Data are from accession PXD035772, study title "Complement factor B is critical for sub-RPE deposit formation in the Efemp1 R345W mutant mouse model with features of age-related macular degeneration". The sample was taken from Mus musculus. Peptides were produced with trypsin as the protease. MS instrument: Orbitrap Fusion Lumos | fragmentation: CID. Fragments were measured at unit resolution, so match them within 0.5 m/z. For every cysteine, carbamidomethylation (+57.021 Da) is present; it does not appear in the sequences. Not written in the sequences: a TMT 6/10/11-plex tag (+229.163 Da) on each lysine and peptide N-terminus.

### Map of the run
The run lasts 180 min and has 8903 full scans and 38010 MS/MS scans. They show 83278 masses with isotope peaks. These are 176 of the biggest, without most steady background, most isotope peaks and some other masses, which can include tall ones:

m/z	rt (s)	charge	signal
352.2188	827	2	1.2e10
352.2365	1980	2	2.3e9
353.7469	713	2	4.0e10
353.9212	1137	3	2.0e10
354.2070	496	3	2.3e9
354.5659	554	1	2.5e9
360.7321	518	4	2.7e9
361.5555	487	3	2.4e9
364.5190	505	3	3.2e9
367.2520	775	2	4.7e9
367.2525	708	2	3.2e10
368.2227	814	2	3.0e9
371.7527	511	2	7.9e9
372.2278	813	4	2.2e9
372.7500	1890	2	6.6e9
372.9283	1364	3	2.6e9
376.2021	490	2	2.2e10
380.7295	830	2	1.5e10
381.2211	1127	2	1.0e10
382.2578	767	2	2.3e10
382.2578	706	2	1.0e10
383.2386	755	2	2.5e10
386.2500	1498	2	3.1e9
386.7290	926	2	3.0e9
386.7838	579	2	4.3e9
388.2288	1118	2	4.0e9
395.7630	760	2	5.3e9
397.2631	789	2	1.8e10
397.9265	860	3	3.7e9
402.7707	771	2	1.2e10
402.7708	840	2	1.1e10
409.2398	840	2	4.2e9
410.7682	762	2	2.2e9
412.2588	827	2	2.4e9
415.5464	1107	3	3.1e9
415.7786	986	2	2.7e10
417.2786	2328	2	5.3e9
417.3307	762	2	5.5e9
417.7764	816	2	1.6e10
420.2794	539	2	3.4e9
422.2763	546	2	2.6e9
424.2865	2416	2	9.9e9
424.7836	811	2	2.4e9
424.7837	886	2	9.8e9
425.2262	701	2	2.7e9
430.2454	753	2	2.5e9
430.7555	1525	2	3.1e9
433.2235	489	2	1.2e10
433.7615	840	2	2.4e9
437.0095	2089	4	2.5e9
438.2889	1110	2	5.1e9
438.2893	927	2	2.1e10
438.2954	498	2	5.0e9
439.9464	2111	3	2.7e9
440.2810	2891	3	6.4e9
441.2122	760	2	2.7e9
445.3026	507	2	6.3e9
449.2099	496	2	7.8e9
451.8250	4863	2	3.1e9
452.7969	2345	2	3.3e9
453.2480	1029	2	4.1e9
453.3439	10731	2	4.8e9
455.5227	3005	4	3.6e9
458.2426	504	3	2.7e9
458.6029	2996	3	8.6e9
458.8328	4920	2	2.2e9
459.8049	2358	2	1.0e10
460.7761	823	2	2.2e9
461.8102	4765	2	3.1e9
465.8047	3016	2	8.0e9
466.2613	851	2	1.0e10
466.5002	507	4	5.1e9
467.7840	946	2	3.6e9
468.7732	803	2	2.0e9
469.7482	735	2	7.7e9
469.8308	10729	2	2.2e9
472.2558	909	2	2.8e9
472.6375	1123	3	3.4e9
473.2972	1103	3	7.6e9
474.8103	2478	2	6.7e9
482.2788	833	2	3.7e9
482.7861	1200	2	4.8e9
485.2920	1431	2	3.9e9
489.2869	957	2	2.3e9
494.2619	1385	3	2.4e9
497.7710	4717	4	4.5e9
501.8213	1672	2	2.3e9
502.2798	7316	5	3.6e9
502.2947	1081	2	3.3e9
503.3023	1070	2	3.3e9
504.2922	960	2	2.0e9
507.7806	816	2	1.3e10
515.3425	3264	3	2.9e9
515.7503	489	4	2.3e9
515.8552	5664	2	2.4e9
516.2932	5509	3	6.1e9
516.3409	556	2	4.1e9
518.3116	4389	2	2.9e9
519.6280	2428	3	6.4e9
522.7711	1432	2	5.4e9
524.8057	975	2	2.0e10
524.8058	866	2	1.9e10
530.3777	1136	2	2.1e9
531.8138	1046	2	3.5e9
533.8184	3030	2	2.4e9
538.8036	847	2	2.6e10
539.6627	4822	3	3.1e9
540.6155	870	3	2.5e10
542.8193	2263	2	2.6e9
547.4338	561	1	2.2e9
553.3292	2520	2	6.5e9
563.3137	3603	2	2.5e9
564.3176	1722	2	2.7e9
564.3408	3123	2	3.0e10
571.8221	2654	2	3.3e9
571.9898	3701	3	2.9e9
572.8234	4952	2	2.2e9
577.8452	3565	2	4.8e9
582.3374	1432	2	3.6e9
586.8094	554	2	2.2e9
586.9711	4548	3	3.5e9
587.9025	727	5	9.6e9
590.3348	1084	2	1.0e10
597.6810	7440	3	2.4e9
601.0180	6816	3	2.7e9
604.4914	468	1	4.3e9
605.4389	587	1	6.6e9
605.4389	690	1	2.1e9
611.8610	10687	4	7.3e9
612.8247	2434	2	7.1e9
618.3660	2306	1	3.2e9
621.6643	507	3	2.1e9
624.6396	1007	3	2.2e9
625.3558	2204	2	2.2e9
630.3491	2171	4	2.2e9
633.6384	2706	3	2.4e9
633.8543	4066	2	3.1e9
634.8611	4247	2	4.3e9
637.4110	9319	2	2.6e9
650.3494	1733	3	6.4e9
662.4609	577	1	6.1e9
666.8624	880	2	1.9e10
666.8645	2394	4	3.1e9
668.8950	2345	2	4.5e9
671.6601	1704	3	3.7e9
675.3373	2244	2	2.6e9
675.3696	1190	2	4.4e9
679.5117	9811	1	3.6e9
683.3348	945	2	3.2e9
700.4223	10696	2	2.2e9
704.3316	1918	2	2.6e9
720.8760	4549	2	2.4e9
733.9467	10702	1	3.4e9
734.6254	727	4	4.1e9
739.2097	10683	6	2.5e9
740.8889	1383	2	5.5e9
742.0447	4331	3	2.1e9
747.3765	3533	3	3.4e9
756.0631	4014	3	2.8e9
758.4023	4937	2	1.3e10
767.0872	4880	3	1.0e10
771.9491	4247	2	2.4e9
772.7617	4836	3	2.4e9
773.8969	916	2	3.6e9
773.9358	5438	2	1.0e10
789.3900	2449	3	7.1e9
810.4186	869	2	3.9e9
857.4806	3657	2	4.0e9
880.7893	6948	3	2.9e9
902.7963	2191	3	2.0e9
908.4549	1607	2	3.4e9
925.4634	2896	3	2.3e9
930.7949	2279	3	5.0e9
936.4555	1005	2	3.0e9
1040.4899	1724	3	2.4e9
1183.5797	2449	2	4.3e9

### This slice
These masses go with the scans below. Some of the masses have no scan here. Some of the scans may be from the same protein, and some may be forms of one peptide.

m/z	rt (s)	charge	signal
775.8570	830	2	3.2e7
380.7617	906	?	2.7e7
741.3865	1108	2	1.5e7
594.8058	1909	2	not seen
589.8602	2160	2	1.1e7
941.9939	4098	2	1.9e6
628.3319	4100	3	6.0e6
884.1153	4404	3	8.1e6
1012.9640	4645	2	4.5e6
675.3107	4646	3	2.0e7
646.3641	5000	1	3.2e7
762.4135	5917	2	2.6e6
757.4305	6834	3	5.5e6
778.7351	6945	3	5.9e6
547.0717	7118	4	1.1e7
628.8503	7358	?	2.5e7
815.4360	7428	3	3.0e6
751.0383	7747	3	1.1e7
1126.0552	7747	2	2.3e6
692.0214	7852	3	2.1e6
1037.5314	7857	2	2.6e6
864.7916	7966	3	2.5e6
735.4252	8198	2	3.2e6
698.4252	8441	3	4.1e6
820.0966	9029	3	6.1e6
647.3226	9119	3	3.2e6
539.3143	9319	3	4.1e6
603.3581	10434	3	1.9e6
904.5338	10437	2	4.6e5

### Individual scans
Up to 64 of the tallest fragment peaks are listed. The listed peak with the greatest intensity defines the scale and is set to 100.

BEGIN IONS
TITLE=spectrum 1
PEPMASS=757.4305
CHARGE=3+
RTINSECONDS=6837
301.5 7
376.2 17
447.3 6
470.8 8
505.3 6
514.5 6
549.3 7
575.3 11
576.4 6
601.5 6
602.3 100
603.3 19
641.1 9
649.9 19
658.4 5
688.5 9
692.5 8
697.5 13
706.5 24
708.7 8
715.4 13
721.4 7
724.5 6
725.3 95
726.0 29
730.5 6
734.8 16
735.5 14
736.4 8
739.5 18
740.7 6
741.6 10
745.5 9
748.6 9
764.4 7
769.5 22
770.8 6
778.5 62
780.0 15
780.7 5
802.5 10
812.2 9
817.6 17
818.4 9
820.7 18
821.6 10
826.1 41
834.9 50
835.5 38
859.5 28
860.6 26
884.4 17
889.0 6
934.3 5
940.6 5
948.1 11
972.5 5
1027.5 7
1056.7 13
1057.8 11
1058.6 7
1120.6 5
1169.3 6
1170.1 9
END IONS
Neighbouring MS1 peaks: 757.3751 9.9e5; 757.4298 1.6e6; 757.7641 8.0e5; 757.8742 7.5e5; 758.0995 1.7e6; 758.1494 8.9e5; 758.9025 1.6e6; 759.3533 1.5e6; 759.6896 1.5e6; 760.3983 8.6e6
Proposed sequence: RLPSQESPSSLGSLPEK [0.99]
Fragment matches: {"376.2": "y1", "470.8": "b6^2", "505.3": "y2", "514.5": "b7^2", "602.3": "y3", "603.3": "y3 isotope", "649.9": "b10^2", "697.5": "b11-H2O^2 or y4-H2O", "706.5": "b11^2", "715.4": "y4", "721.4": "y12-H2O^2", "726.0": "b12-H2O^2", "730.5": "y12^2", "734.8": "b12^2", "769.5": "b13-H2O^2", "778.5": "b13^2", "802.5": "y5", "826.1": "b14-H2O^2", "834.9": "b14^2", "859.5": "y6", "940.6": "b6", "948.1": "b16^2", "972.5": "y7", "1027.5": "b7"}

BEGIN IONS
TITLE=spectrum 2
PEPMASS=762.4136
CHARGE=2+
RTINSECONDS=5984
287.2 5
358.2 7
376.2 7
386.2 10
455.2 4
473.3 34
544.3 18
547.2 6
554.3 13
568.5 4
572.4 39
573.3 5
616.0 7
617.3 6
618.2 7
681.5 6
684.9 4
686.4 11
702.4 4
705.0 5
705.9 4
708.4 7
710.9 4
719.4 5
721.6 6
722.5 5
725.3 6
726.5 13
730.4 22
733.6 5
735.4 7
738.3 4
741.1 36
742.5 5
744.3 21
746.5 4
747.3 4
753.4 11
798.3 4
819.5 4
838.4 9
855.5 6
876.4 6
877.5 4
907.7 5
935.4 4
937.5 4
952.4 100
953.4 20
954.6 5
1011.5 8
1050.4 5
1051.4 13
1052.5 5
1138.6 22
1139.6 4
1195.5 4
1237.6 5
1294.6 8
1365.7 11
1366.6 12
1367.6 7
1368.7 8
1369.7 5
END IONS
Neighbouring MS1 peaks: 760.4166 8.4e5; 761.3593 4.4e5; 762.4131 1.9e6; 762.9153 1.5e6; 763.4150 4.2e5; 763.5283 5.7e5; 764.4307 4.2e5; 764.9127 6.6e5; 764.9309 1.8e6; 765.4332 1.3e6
Proposed sequence: unidentified

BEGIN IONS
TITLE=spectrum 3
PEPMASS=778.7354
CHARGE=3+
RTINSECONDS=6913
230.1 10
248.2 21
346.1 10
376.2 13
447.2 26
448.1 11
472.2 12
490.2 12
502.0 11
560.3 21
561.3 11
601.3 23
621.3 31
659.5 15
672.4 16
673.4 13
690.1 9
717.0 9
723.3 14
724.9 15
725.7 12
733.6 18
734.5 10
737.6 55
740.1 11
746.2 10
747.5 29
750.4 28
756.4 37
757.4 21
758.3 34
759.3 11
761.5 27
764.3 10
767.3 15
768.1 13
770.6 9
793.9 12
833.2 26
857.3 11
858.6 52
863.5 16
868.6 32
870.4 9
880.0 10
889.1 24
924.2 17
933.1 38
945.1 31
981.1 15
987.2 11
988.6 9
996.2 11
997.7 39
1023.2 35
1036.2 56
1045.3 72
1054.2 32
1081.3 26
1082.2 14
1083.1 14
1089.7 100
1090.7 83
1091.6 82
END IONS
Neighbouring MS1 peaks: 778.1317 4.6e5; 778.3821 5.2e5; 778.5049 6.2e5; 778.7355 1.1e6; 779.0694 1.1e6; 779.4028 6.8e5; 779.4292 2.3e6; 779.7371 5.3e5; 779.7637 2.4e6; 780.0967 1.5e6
Proposed sequence: VTQATSNASNDM(ox)LPVITGNR [0.90]
Fragment matches: {"346.1": "y3", "447.2": "y4", "560.3": "y5", "659.5": "y6", "733.6": "b12^2", "756.4": "y7", "757.4": "y7 isotope", "889.1": "y17^2", "1089.7": "b9", "1090.7": "b9 isotope"}

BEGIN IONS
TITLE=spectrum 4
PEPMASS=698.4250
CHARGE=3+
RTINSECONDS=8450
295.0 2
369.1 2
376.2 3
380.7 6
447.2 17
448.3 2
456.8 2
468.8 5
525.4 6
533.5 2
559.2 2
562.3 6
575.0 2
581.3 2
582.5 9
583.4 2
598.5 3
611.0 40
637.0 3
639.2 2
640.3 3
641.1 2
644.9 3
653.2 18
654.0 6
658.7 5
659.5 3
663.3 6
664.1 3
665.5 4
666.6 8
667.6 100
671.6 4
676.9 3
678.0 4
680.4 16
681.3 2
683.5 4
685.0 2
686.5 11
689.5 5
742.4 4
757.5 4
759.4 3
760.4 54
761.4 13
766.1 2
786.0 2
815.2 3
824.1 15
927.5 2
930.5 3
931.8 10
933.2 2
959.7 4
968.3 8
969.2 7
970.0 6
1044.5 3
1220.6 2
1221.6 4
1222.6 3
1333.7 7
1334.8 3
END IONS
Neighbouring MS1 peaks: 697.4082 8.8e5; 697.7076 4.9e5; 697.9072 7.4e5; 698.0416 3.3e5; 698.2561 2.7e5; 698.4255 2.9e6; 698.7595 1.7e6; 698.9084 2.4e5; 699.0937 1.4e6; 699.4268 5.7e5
Proposed sequence: TKFTINGLPTDAK [0.99]
Fragment matches: {"376.2": "y1", "380.7": "y5^2", "447.2": "y2", "448.3": "y2 isotope", "468.8": "b4^2", "525.4": "b5^2", "562.3": "y3", "582.5": "b6^2", "611.0": "b7^2", "663.3": "y4", "664.1": "y4 isotope", "667.6": "b8^2", "742.4": "y5-H2O", "760.4": "y5", "761.4": "y5 isotope", "824.1": "b11^2", "930.5": "y7", "1044.5": "y8", "1220.6": "b7", "1333.7": "b8", "1334.8": "b8 isotope"}

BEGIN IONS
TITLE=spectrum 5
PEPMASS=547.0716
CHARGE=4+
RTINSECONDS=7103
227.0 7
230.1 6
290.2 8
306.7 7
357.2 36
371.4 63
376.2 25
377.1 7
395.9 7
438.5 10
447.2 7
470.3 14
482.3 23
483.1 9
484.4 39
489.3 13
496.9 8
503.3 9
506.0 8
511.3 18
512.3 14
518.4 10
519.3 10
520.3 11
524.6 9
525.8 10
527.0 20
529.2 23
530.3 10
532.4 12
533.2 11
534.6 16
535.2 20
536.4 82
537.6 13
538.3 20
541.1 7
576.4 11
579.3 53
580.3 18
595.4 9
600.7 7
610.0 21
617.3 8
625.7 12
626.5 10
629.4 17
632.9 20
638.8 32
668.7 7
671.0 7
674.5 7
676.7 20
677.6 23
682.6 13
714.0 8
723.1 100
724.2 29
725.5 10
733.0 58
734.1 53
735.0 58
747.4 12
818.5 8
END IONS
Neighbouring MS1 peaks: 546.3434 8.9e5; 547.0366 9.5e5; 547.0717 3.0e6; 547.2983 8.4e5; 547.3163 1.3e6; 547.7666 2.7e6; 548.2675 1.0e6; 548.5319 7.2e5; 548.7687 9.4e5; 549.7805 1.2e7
Proposed sequence: RLLEPEEPGLSRPPLPR [0.99]
Fragment matches: {"371.4": "b4^2", "484.4": "b6^2", "496.9": "y9^2", "536.4": "b12^3 or y10-H2O^2", "579.3": "y5", "580.3": "y5 isotope", "610.0": "y11^2", "625.7": "b9^2", "638.8": "b15^3", "674.5": "y12^2", "682.6": "b10^2", "714.0": "y13-H2O^2", "723.1": "y13^2"}

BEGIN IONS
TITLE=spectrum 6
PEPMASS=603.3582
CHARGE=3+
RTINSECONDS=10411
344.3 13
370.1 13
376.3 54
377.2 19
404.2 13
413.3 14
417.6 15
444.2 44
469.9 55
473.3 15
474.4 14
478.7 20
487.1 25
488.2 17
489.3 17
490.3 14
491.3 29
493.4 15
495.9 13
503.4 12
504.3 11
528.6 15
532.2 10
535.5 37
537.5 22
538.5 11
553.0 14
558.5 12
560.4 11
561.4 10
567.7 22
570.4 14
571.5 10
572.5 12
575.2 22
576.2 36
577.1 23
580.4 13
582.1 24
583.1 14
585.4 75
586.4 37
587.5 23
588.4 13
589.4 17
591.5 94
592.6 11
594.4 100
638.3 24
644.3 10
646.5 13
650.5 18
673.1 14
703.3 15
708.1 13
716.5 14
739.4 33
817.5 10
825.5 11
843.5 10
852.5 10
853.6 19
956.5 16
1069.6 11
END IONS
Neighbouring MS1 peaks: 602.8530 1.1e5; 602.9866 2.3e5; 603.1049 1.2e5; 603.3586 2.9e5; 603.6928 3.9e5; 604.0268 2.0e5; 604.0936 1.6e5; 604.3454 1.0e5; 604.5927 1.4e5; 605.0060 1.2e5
Proposed sequence: IVQATTLLTM(ox)DK [0.99]
Fragment matches: {"376.3": "y1", "377.2": "y1 isotope", "469.9": "b7-H2O^2", "478.7": "b7^2", "491.3": "y2", "535.5": "b8^2", "570.4": "b3", "638.3": "y3", "739.4": "y4", "843.5": "b6", "852.5": "y5", "956.5": "b7", "1069.6": "b8"}

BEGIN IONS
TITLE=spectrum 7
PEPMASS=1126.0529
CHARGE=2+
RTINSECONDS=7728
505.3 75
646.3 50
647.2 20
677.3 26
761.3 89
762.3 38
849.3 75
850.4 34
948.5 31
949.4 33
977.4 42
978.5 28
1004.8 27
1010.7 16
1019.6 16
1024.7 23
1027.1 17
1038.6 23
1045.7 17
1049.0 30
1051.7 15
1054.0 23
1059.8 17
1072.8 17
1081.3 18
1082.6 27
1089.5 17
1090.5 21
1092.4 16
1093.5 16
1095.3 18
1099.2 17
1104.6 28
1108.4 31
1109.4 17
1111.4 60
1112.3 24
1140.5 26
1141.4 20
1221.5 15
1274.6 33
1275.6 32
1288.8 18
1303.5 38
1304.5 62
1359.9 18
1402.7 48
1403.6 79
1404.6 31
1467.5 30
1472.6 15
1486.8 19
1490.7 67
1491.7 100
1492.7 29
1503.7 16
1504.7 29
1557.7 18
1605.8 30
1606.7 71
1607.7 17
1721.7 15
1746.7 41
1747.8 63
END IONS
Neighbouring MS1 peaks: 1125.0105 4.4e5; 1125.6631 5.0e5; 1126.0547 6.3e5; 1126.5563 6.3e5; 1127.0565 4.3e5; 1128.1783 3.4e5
Proposed sequence: SLTDDSEYYVTAGDEK [0.99]
Fragment matches: {"505.3": "y2", "646.3": "b4", "647.2": "b4 isotope", "677.3": "y4", "761.3": "b5", "762.3": "b5 isotope", "849.3": "y6", "850.4": "y6 isotope", "948.5": "y7", "949.4": "a7", "977.4": "b7", "978.5": "b7 isotope", "1111.4": "y8", "1112.3": "y8 isotope", "1140.5": "b8", "1141.4": "b8 isotope", "1274.6": "y9", "1275.6": "y9 isotope", "1303.5": "b9", "1402.7": "b10", "1403.6": "y10", "1404.6": "y10 isotope", "1472.6": "y11-H2O", "1490.7": "y11", "1503.7": "b11", "1605.8": "y12", "1746.7": "b14"}

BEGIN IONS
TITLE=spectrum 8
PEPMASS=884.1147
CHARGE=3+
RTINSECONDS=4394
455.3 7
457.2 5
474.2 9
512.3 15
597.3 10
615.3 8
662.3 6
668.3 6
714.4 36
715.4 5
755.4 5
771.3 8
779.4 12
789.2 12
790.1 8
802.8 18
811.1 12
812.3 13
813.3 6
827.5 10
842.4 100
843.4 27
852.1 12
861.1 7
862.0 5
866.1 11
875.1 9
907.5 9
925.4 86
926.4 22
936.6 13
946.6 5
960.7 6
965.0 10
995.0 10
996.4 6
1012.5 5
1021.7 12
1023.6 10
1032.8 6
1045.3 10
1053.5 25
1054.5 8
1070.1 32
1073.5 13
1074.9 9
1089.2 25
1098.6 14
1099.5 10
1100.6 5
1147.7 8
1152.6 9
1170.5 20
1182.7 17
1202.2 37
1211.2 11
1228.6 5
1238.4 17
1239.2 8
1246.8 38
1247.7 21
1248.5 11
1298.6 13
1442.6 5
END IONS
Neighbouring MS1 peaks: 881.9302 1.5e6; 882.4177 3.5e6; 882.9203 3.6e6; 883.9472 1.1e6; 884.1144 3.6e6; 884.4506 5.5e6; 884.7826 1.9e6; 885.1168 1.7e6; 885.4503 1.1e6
Proposed sequence: no confident match

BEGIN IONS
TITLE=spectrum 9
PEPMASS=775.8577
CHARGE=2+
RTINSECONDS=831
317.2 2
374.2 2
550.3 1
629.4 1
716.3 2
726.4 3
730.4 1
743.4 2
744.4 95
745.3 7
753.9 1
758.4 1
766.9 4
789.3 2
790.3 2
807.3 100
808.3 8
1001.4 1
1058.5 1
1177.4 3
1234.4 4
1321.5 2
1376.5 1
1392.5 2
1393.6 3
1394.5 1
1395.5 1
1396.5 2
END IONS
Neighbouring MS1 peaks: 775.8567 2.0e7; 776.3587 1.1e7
Proposed sequence: SGPGTDPCGSSSGR [0.99]
Fragment matches: {"317.2": "b1", "374.2": "b2", "550.3": "y6", "629.4": "b5", "726.4": "b6-H2O", "744.4": "b6", "745.3": "b6 isotope", "766.9": "parent-H2O^2", "789.3": "y8-H2O", "807.3": "y8", "808.3": "y8 isotope", "1001.4": "b8", "1058.5": "b9", "1177.4": "y12", "1234.4": "y13"}

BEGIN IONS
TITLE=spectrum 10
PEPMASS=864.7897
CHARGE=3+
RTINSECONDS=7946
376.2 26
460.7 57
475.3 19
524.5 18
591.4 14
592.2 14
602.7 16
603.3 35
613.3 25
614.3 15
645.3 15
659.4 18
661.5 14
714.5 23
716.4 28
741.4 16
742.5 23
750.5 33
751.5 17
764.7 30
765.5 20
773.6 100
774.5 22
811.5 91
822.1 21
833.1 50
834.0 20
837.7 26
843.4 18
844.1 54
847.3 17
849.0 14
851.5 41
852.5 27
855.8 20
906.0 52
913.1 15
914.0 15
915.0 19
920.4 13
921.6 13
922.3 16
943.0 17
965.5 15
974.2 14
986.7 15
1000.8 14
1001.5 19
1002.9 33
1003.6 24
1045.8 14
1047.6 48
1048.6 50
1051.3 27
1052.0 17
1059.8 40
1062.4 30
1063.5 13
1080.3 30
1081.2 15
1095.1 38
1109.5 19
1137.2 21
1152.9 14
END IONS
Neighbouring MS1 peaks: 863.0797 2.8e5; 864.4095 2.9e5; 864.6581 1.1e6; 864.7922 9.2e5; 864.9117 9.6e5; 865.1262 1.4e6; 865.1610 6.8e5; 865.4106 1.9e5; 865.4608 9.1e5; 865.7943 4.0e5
Proposed sequence: SRGDCDGVQINNPVTFQVK [0.99]
Fragment matches: {"376.2": "y1", "460.7": "b6^2", "475.3": "y2", "602.7": "b9^2", "603.3": "y3", "645.3": "b4", "659.4": "b10^2", "716.4": "b11^2", "750.5": "y4", "751.5": "y4 isotope", "773.6": "b12^2", "822.1": "b13^2", "851.5": "y5", "852.5": "y5 isotope", "913.1": "b15-H2O^2", "920.4": "b6", "1047.6": "y7", "1059.8": "b17^2", "1109.5": "b18^2"}

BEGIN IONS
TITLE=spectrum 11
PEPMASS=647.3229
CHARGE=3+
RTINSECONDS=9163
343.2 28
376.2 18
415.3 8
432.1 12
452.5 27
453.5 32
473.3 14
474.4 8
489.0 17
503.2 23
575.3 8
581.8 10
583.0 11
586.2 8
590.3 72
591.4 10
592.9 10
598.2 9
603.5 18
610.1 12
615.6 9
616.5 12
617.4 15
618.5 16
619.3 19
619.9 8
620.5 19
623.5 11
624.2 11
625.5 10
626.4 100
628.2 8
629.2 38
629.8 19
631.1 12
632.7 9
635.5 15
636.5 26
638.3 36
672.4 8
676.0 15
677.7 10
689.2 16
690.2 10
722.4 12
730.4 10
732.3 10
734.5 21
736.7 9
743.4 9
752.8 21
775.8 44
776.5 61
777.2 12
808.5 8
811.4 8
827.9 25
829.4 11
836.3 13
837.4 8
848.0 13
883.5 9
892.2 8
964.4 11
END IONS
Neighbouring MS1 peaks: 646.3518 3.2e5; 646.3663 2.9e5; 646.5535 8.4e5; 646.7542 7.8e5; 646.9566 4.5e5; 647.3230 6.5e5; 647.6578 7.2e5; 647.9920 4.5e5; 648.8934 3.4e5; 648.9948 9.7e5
Proposed sequence: IPGNW(diox)FQM(ox)VSAQER [0.85]
Fragment matches: {"343.2": "b1", "432.1": "y3", "503.2": "y4", "590.3": "y5", "591.4": "y5 isotope", "626.4": "b8^2", "676.0": "b9^2", "689.2": "y6", "722.4": "y11^2", "811.4": "b5-H2O", "829.4": "b5", "836.3": "y7", "837.4": "y7 isotope", "883.5": "b13^2", "964.4": "y8"}

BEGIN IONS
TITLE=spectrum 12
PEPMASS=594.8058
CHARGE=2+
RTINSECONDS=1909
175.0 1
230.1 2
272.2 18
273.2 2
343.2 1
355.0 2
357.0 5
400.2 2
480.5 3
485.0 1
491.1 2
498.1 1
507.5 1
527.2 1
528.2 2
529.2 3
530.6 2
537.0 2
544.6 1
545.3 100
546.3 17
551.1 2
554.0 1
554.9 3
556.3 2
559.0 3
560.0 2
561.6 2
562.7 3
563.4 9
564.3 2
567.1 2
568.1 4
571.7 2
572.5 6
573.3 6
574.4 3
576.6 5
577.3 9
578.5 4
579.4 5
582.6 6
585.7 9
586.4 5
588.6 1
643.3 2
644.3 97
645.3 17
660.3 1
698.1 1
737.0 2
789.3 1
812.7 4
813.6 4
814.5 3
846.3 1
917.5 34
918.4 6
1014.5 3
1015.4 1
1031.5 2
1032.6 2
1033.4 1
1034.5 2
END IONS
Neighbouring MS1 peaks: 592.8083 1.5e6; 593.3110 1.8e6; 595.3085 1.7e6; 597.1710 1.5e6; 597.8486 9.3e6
Proposed sequence: LGEDPGSER [0.95]
Fragment matches: {"529.2": "b3", "545.3": "y5", "546.3": "y5 isotope", "585.7": "parent-H2O^2", "643.3": "y6-NH3", "644.3": "b4", "645.3": "b4 isotope", "1014.5": "b8", "1015.4": "b8 isotope"}

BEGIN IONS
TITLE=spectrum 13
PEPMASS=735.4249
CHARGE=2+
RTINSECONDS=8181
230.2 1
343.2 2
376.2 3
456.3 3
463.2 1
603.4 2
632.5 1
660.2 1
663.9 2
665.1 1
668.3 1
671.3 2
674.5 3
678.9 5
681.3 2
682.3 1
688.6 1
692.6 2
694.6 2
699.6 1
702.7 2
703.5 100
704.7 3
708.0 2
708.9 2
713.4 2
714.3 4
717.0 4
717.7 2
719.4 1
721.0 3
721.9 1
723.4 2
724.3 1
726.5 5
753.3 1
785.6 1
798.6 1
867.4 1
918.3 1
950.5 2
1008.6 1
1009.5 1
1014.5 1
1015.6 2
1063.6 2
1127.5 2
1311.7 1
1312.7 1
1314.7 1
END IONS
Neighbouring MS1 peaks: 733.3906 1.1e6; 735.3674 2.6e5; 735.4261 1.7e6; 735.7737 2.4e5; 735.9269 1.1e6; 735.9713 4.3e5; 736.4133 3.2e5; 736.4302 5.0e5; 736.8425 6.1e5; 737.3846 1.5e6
Proposed sequence: LLFEM(ox)QSK [0.90]
Fragment matches: {"376.2": "y1", "456.3": "b2", "714.3": "b4-H2O", "726.5": "parent-H2O^2"}

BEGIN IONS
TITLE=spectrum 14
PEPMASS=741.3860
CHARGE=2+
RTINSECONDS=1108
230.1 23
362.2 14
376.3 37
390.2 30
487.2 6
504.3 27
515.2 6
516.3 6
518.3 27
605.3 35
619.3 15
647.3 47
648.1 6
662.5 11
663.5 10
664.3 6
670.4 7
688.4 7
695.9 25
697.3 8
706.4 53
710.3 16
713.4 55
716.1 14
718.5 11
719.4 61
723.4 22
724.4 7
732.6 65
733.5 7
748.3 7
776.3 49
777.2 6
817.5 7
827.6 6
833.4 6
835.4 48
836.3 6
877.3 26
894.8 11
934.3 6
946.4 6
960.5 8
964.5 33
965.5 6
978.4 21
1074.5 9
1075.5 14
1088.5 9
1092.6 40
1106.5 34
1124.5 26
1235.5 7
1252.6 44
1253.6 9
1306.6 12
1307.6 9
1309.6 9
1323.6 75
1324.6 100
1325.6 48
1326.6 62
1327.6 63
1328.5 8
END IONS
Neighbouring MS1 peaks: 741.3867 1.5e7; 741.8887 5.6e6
Proposed sequence: CQEETTQK [0.99]
Fragment matches: {"362.2": "a1", "376.3": "y1", "390.2": "b1", "487.2": "y2-NH3", "504.3": "y2", "518.3": "b2", "605.3": "y3", "619.3": "a3", "647.3": "b3", "648.1": "b3 isotope", "688.4": "y4-H2O", "706.4": "y4", "732.6": "parent-H2O^2", "748.3": "a4", "776.3": "b4", "777.2": "b4 isotope", "817.5": "y5-H2O", "835.4": "y5", "836.3": "y5 isotope", "877.3": "b5", "946.4": "y6-H2O", "960.5": "b6-H2O", "964.5": "y6", "965.5": "y6 isotope", "978.4": "b6", "1074.5": "y7-H2O", "1075.5": "y7-NH3", "1088.5": "b7-H2O", "1092.6": "y7", "1106.5": "b7"}

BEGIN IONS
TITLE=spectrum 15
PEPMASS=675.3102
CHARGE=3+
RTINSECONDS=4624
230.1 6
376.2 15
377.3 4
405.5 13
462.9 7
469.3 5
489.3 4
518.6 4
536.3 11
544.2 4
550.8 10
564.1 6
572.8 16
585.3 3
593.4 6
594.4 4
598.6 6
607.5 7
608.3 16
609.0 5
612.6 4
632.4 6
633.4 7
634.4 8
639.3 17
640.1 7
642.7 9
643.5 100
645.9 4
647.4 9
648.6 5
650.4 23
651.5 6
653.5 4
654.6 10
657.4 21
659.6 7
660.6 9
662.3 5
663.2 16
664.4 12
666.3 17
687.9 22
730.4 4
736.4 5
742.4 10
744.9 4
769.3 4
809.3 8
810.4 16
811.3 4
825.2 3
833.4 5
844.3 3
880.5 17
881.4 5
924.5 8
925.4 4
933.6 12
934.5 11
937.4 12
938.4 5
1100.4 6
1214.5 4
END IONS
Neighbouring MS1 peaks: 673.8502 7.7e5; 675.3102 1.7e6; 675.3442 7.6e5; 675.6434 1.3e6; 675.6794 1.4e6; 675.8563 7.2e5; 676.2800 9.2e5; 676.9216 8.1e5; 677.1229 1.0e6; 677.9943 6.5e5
Proposed sequence: CTGNFAGYNCGGCK [0.99]
Fragment matches: {"376.2": "y1", "377.3": "y1 isotope", "462.9": "y6^2", "469.3": "b7^2", "536.3": "y2", "544.2": "y7^2", "550.8": "b8^2", "572.8": "y8^2", "593.4": "y3", "632.4": "y4-H2O", "633.4": "y4-NH3", "634.4": "a4", "650.4": "y4", "651.5": "y4 isotope", "662.3": "b4", "687.9": "b10^2", "744.9": "b12^2", "810.4": "y5", "811.3": "y5 isotope", "880.5": "b6", "881.4": "b6 isotope", "924.5": "y6", "925.4": "y6 isotope", "937.4": "b7", "938.4": "b7 isotope", "1100.4": "b8", "1214.5": "b9"}

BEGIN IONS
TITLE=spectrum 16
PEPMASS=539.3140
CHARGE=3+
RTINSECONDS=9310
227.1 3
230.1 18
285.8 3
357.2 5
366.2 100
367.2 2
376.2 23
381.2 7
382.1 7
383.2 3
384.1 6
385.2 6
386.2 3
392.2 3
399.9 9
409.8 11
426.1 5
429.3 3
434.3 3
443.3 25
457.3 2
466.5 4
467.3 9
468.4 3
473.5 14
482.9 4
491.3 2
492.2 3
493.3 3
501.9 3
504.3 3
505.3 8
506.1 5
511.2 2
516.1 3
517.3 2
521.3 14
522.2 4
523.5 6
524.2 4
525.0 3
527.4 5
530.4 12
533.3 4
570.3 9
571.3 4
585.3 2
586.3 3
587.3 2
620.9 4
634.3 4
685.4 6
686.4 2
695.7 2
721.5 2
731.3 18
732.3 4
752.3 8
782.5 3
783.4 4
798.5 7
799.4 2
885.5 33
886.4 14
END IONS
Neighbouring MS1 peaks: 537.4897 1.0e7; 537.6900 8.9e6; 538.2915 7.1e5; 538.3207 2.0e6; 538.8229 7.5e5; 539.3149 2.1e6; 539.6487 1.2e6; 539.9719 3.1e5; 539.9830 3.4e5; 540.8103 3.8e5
Proposed sequence: NLLDLSPEEK [0.99]
Fragment matches: {"366.2": "y4^2", "376.2": "y1", "399.9": "b5^2", "409.8": "y5^2", "429.3": "a2", "443.3": "b6^2", "457.3": "b2", "505.3": "y2", "570.3": "b3", "634.3": "y3", "685.4": "b4", "686.4": "b4 isotope", "731.3": "y4", "732.3": "y4 isotope", "798.5": "b5", "799.4": "b5 isotope", "885.5": "b6", "886.4": "b6 isotope"}

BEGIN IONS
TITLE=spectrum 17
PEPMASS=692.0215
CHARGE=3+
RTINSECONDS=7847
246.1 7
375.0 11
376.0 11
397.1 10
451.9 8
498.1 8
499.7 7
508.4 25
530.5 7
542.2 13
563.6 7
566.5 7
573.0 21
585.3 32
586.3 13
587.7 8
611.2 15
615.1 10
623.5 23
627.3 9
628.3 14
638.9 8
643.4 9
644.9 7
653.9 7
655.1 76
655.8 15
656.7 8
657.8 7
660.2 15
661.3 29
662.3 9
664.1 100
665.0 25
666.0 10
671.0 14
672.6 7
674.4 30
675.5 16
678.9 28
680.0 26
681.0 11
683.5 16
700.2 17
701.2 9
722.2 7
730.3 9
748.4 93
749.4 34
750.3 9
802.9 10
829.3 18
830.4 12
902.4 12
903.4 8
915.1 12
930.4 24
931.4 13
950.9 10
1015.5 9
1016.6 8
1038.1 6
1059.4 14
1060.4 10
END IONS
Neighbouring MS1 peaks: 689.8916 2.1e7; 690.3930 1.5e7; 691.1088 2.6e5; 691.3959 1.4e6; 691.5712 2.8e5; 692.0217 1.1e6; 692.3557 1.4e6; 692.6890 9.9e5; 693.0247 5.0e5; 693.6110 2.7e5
Proposed sequence: SSGSLSPGLETEDPLEAR [0.99]
Fragment matches: {"246.1": "y2", "508.4": "b9^2", "530.5": "y9^2", "573.0": "b10^2", "585.3": "y5", "586.3": "y5 isotope", "623.5": "b11^2", "643.4": "b5-H2O", "661.3": "b5", "662.3": "b5 isotope", "664.1": "y12^2", "678.9": "b12-H2O^2", "700.2": "y6", "701.2": "y6 isotope", "730.3": "b6-H2O", "748.4": "b6", "749.4": "b6 isotope", "829.3": "y7", "830.4": "y7 isotope", "902.4": "b8", "903.4": "b8 isotope", "915.1": "b16^2", "930.4": "y8", "931.4": "y8 isotope", "950.9": "b17^2", "1015.5": "b9", "1059.4": "y9", "1060.4": "y9 isotope"}

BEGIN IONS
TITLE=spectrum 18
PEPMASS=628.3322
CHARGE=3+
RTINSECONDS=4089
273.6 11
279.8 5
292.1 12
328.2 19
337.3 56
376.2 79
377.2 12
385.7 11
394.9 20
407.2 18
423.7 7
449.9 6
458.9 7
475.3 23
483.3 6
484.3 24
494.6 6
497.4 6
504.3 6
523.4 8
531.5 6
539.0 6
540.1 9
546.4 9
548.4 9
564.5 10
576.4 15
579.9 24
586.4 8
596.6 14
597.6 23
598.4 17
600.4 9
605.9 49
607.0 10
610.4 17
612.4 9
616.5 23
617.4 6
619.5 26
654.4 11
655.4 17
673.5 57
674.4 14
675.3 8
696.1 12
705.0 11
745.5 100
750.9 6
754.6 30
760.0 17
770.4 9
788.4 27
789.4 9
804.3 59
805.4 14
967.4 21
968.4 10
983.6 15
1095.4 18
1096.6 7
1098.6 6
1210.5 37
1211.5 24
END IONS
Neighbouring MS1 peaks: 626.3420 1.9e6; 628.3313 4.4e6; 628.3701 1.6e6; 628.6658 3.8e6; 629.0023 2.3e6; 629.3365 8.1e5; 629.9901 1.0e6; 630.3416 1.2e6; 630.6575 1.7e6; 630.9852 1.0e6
Proposed sequence: TNETEYQDPTVK [0.99]
Fragment matches: {"337.3": "y4^2", "376.2": "y1", "377.2": "y1 isotope", "394.9": "y5^2", "449.9": "y6-H2O^2", "458.9": "y6^2", "475.3": "y2", "484.3": "b6^2", "546.4": "a3", "548.4": "b7^2", "576.4": "y3", "605.9": "b8^2", "654.4": "b9^2", "655.4": "y9^2 or y4-H2O", "673.5": "y4", "674.4": "y4 isotope", "675.3": "b4", "705.0": "b10^2", "745.5": "b11-H2O^2", "754.6": "b11^2", "770.4": "y5-H2O", "788.4": "y5", "789.4": "y5 isotope", "804.3": "b5", "805.4": "b5 isotope", "967.4": "b6", "968.4": "b6 isotope", "1095.4": "b7", "1096.6": "b7 isotope", "1210.5": "b8", "1211.5": "b8 isotope"}

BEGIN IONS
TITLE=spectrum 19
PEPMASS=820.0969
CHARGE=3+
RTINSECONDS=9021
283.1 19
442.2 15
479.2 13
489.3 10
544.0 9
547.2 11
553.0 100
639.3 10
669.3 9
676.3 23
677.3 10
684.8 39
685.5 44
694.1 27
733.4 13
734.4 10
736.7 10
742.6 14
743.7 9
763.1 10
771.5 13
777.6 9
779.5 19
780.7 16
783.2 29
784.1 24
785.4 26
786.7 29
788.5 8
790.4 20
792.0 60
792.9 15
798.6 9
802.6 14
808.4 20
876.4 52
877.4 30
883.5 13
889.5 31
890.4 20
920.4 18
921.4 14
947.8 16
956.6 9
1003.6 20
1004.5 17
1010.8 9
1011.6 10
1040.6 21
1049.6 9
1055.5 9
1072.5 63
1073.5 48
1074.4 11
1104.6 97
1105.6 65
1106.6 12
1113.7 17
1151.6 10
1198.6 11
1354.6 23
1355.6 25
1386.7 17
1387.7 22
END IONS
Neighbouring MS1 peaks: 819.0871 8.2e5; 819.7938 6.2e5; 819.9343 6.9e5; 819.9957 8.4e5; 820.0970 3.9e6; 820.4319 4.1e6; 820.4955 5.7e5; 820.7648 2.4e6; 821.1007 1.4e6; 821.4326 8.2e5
Proposed sequence: VIYQGVNTPGQPVSLEGQQQS [0.99]
Fragment matches: {"442.2": "b2", "547.2": "y5", "553.0": "b8^2", "676.3": "y6", "677.3": "y6 isotope", "684.8": "b11-H2O^2", "694.1": "b11^2", "733.4": "b4", "742.6": "b12^2", "790.4": "b5", "792.0": "b13^2", "876.4": "y8", "877.4": "y8 isotope", "889.5": "b6", "890.4": "b6 isotope", "956.6": "b16^2", "1003.6": "b7", "1055.5": "y10-NH3", "1072.5": "y10", "1073.5": "y10 isotope", "1104.6": "b8", "1105.6": "b8 isotope", "1354.6": "y13", "1386.7": "b11"}

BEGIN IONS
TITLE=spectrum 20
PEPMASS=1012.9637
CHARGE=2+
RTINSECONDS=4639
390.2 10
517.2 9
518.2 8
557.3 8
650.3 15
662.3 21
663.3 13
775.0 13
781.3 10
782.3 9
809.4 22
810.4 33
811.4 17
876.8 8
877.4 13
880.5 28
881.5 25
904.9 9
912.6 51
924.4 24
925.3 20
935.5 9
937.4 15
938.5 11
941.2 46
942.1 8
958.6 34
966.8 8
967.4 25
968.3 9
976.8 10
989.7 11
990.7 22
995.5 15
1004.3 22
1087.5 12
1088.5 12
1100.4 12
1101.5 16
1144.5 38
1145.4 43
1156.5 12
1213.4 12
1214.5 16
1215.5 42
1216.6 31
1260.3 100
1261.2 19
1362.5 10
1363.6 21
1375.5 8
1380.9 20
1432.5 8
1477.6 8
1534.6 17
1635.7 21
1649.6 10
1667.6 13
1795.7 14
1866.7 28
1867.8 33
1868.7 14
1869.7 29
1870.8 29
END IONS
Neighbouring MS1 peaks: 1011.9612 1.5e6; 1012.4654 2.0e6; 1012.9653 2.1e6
Compared with scan 15, this peptide measures about 1.00 Da heavier. Recurring here: scan 15's b4, b6, b7, b8, y4 and y5.
Proposed sequence: CTGNFAGYN(deam)CGGCK [0.80]; else CTGNFAGYNCGGCK as its M+1 isotope [0.05]
Fragment matches under the best match: {"390.2": "b1", "650.3": "y4", "662.3": "b4", "781.3": "a5", "809.4": "b5", "810.4": "y5", "811.4": "y5 isotope", "880.5": "b6", "925.3": "y6", "937.4": "b7", "938.5": "b7 isotope", "1088.5": "y7", "1100.4": "b8", "1145.4": "y8", "1215.5": "b9", "1363.6": "y10", "1375.5": "b10", "1432.5": "b11", "1477.6": "y11", "1534.6": "y12", "1635.7": "y13", "1649.6": "b13"}

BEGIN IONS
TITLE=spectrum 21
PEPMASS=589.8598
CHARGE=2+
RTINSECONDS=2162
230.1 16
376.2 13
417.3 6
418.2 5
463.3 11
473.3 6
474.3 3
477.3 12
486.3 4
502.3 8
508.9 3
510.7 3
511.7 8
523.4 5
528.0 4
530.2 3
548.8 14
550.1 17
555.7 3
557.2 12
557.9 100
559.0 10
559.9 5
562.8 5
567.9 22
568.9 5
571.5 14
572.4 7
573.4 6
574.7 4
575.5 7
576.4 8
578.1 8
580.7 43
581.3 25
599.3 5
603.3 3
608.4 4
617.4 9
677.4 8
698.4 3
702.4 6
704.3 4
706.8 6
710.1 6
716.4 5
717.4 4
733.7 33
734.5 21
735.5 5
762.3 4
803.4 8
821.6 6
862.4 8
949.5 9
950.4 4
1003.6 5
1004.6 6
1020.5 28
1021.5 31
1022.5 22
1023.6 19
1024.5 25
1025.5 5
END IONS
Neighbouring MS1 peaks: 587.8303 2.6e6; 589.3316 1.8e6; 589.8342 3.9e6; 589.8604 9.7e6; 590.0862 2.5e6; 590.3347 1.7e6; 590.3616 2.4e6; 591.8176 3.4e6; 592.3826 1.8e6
Proposed sequence: SGQTLSK [0.70]; else SQGVTTK [0.20]
Fragment matches under the best match: {"376.2": "y1", "463.3": "y2", "502.3": "b3", "576.4": "y3", "580.7": "parent-H2O^2", "603.3": "b4", "677.4": "y4", "698.4": "b5-H2O", "716.4": "b5", "803.4": "b6", "862.4": "y6"}

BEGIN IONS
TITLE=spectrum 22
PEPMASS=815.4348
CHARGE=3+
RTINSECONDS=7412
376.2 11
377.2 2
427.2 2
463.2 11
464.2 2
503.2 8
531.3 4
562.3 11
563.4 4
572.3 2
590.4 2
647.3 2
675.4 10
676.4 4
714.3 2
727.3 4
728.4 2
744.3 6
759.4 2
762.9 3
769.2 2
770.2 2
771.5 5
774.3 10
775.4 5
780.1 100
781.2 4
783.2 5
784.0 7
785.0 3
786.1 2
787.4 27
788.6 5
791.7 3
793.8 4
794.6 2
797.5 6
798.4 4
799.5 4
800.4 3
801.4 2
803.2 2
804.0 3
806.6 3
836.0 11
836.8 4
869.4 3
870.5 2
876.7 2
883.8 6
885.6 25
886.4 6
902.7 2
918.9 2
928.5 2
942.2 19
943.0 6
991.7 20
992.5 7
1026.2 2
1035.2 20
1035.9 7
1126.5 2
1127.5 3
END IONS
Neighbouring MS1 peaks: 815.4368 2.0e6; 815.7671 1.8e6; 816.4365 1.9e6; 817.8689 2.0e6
Proposed sequence: EATPVAAGEAGDEDGAVIVSK [0.99]
Fragment matches: {"376.2": "y1", "377.2": "y1 isotope", "463.2": "y2", "464.2": "y2 isotope", "531.3": "b3", "562.3": "y3", "563.4": "y3 isotope", "675.4": "y4", "676.4": "y4 isotope", "714.3": "b13^2", "727.3": "b5", "728.4": "b5 isotope", "774.3": "y5", "775.4": "y5 isotope", "780.1": "y14-NH3^2", "836.0": "b16^2", "869.4": "b7", "870.5": "b7 isotope", "885.6": "b17^2", "902.7": "y7", "942.2": "b18^2", "991.7": "b19^2", "1035.2": "b20^2", "1126.5": "b10"}

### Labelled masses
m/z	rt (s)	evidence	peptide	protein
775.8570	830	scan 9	SGPGTDPCGSSSGR	Tyrp1
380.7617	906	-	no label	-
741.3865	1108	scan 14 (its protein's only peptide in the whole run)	CQEETTQK	Dab2ip (rests on one peptide)
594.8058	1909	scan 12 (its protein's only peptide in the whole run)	LGEDPGSER	Ap5z1 (rests on one peptide)
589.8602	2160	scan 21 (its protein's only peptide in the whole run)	SGQTLSK (uncertain)	Prg4, if the peptide is right (rests on one peptide)
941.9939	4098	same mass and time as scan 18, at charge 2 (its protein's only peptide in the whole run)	TNETEYQDPTVK	Micu2 (rests on one peptide)
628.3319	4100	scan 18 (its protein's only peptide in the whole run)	TNETEYQDPTVK	Micu2 (rests on one peptide)
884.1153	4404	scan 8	no label	-
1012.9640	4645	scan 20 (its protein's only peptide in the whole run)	CTGNFAGYN(deam)CGGCK (uncertain)	Dct (rests on one peptide)
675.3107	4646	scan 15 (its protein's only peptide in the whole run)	CTGNFAGYNCGGCK	Dct (rests on one peptide)
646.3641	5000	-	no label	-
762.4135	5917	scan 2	no label	-
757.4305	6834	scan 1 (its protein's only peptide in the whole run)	RLPSQESPSSLGSLPEK	Rgs3 (rests on one peptide)
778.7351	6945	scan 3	VTQATSNASNDM(ox)LPVITGNR	Inpp4a
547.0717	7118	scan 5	RLLEPEEPGLSRPPLPR	Afdn
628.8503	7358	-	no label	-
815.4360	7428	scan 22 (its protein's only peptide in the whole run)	EATPVAAGEAGDEDGAVIVSK	Ahctf1 (rests on one peptide)
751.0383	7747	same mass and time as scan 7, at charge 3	SLTDDSEYYVTAGDEK	Mybpc1
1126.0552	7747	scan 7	SLTDDSEYYVTAGDEK	Mybpc1
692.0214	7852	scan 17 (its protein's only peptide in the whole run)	SSGSLSPGLETEDPLEAR	Tnks1bp1 (rests on one peptide)
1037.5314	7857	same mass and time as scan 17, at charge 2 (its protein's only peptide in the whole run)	SSGSLSPGLETEDPLEAR	Tnks1bp1 (rests on one peptide)
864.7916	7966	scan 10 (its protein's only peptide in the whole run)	SRGDCDGVQINNPVTFQVK	Itgb2 (rests on one peptide)
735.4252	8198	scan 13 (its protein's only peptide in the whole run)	LLFEM(ox)QSK	Optn (rests on one peptide)
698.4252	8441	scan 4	TKFTINGLPTDAK	Mybpc1
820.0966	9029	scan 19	VIYQGVNTPGQPVSLEGQQQS	Mybpc1
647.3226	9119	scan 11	IPGNW(diox)FQM(ox)VSAQER	Flnc
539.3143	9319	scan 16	NLLDLSPEEK	Tyrp1
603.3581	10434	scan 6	IVQATTLLTM(ox)DK	Afdn
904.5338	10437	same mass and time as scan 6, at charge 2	IVQATTLLTM(ox)DK	Afdn

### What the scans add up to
- Scans 4, 7 and 19: 3 peptides of Myosin-binding protein C, slow-type (Mybpc1, D3YU50). These scans cover residues 302-317, 762-774 and 1107-1127 of its 1127 residues.
- Scans 5 and 6: 2 peptides of Afadin (Afdn, Q9QZQ1). These scans cover residues 846-857 and 1672-1688 of its 1820 residues.
- Scans 9 and 16: 2 peptides of 5,6-dihydroxyindole-2-carboxylic acid oxidase (Tyrp1, P07147). These scans cover residues 49-62 and 132-141 of its 537 residues.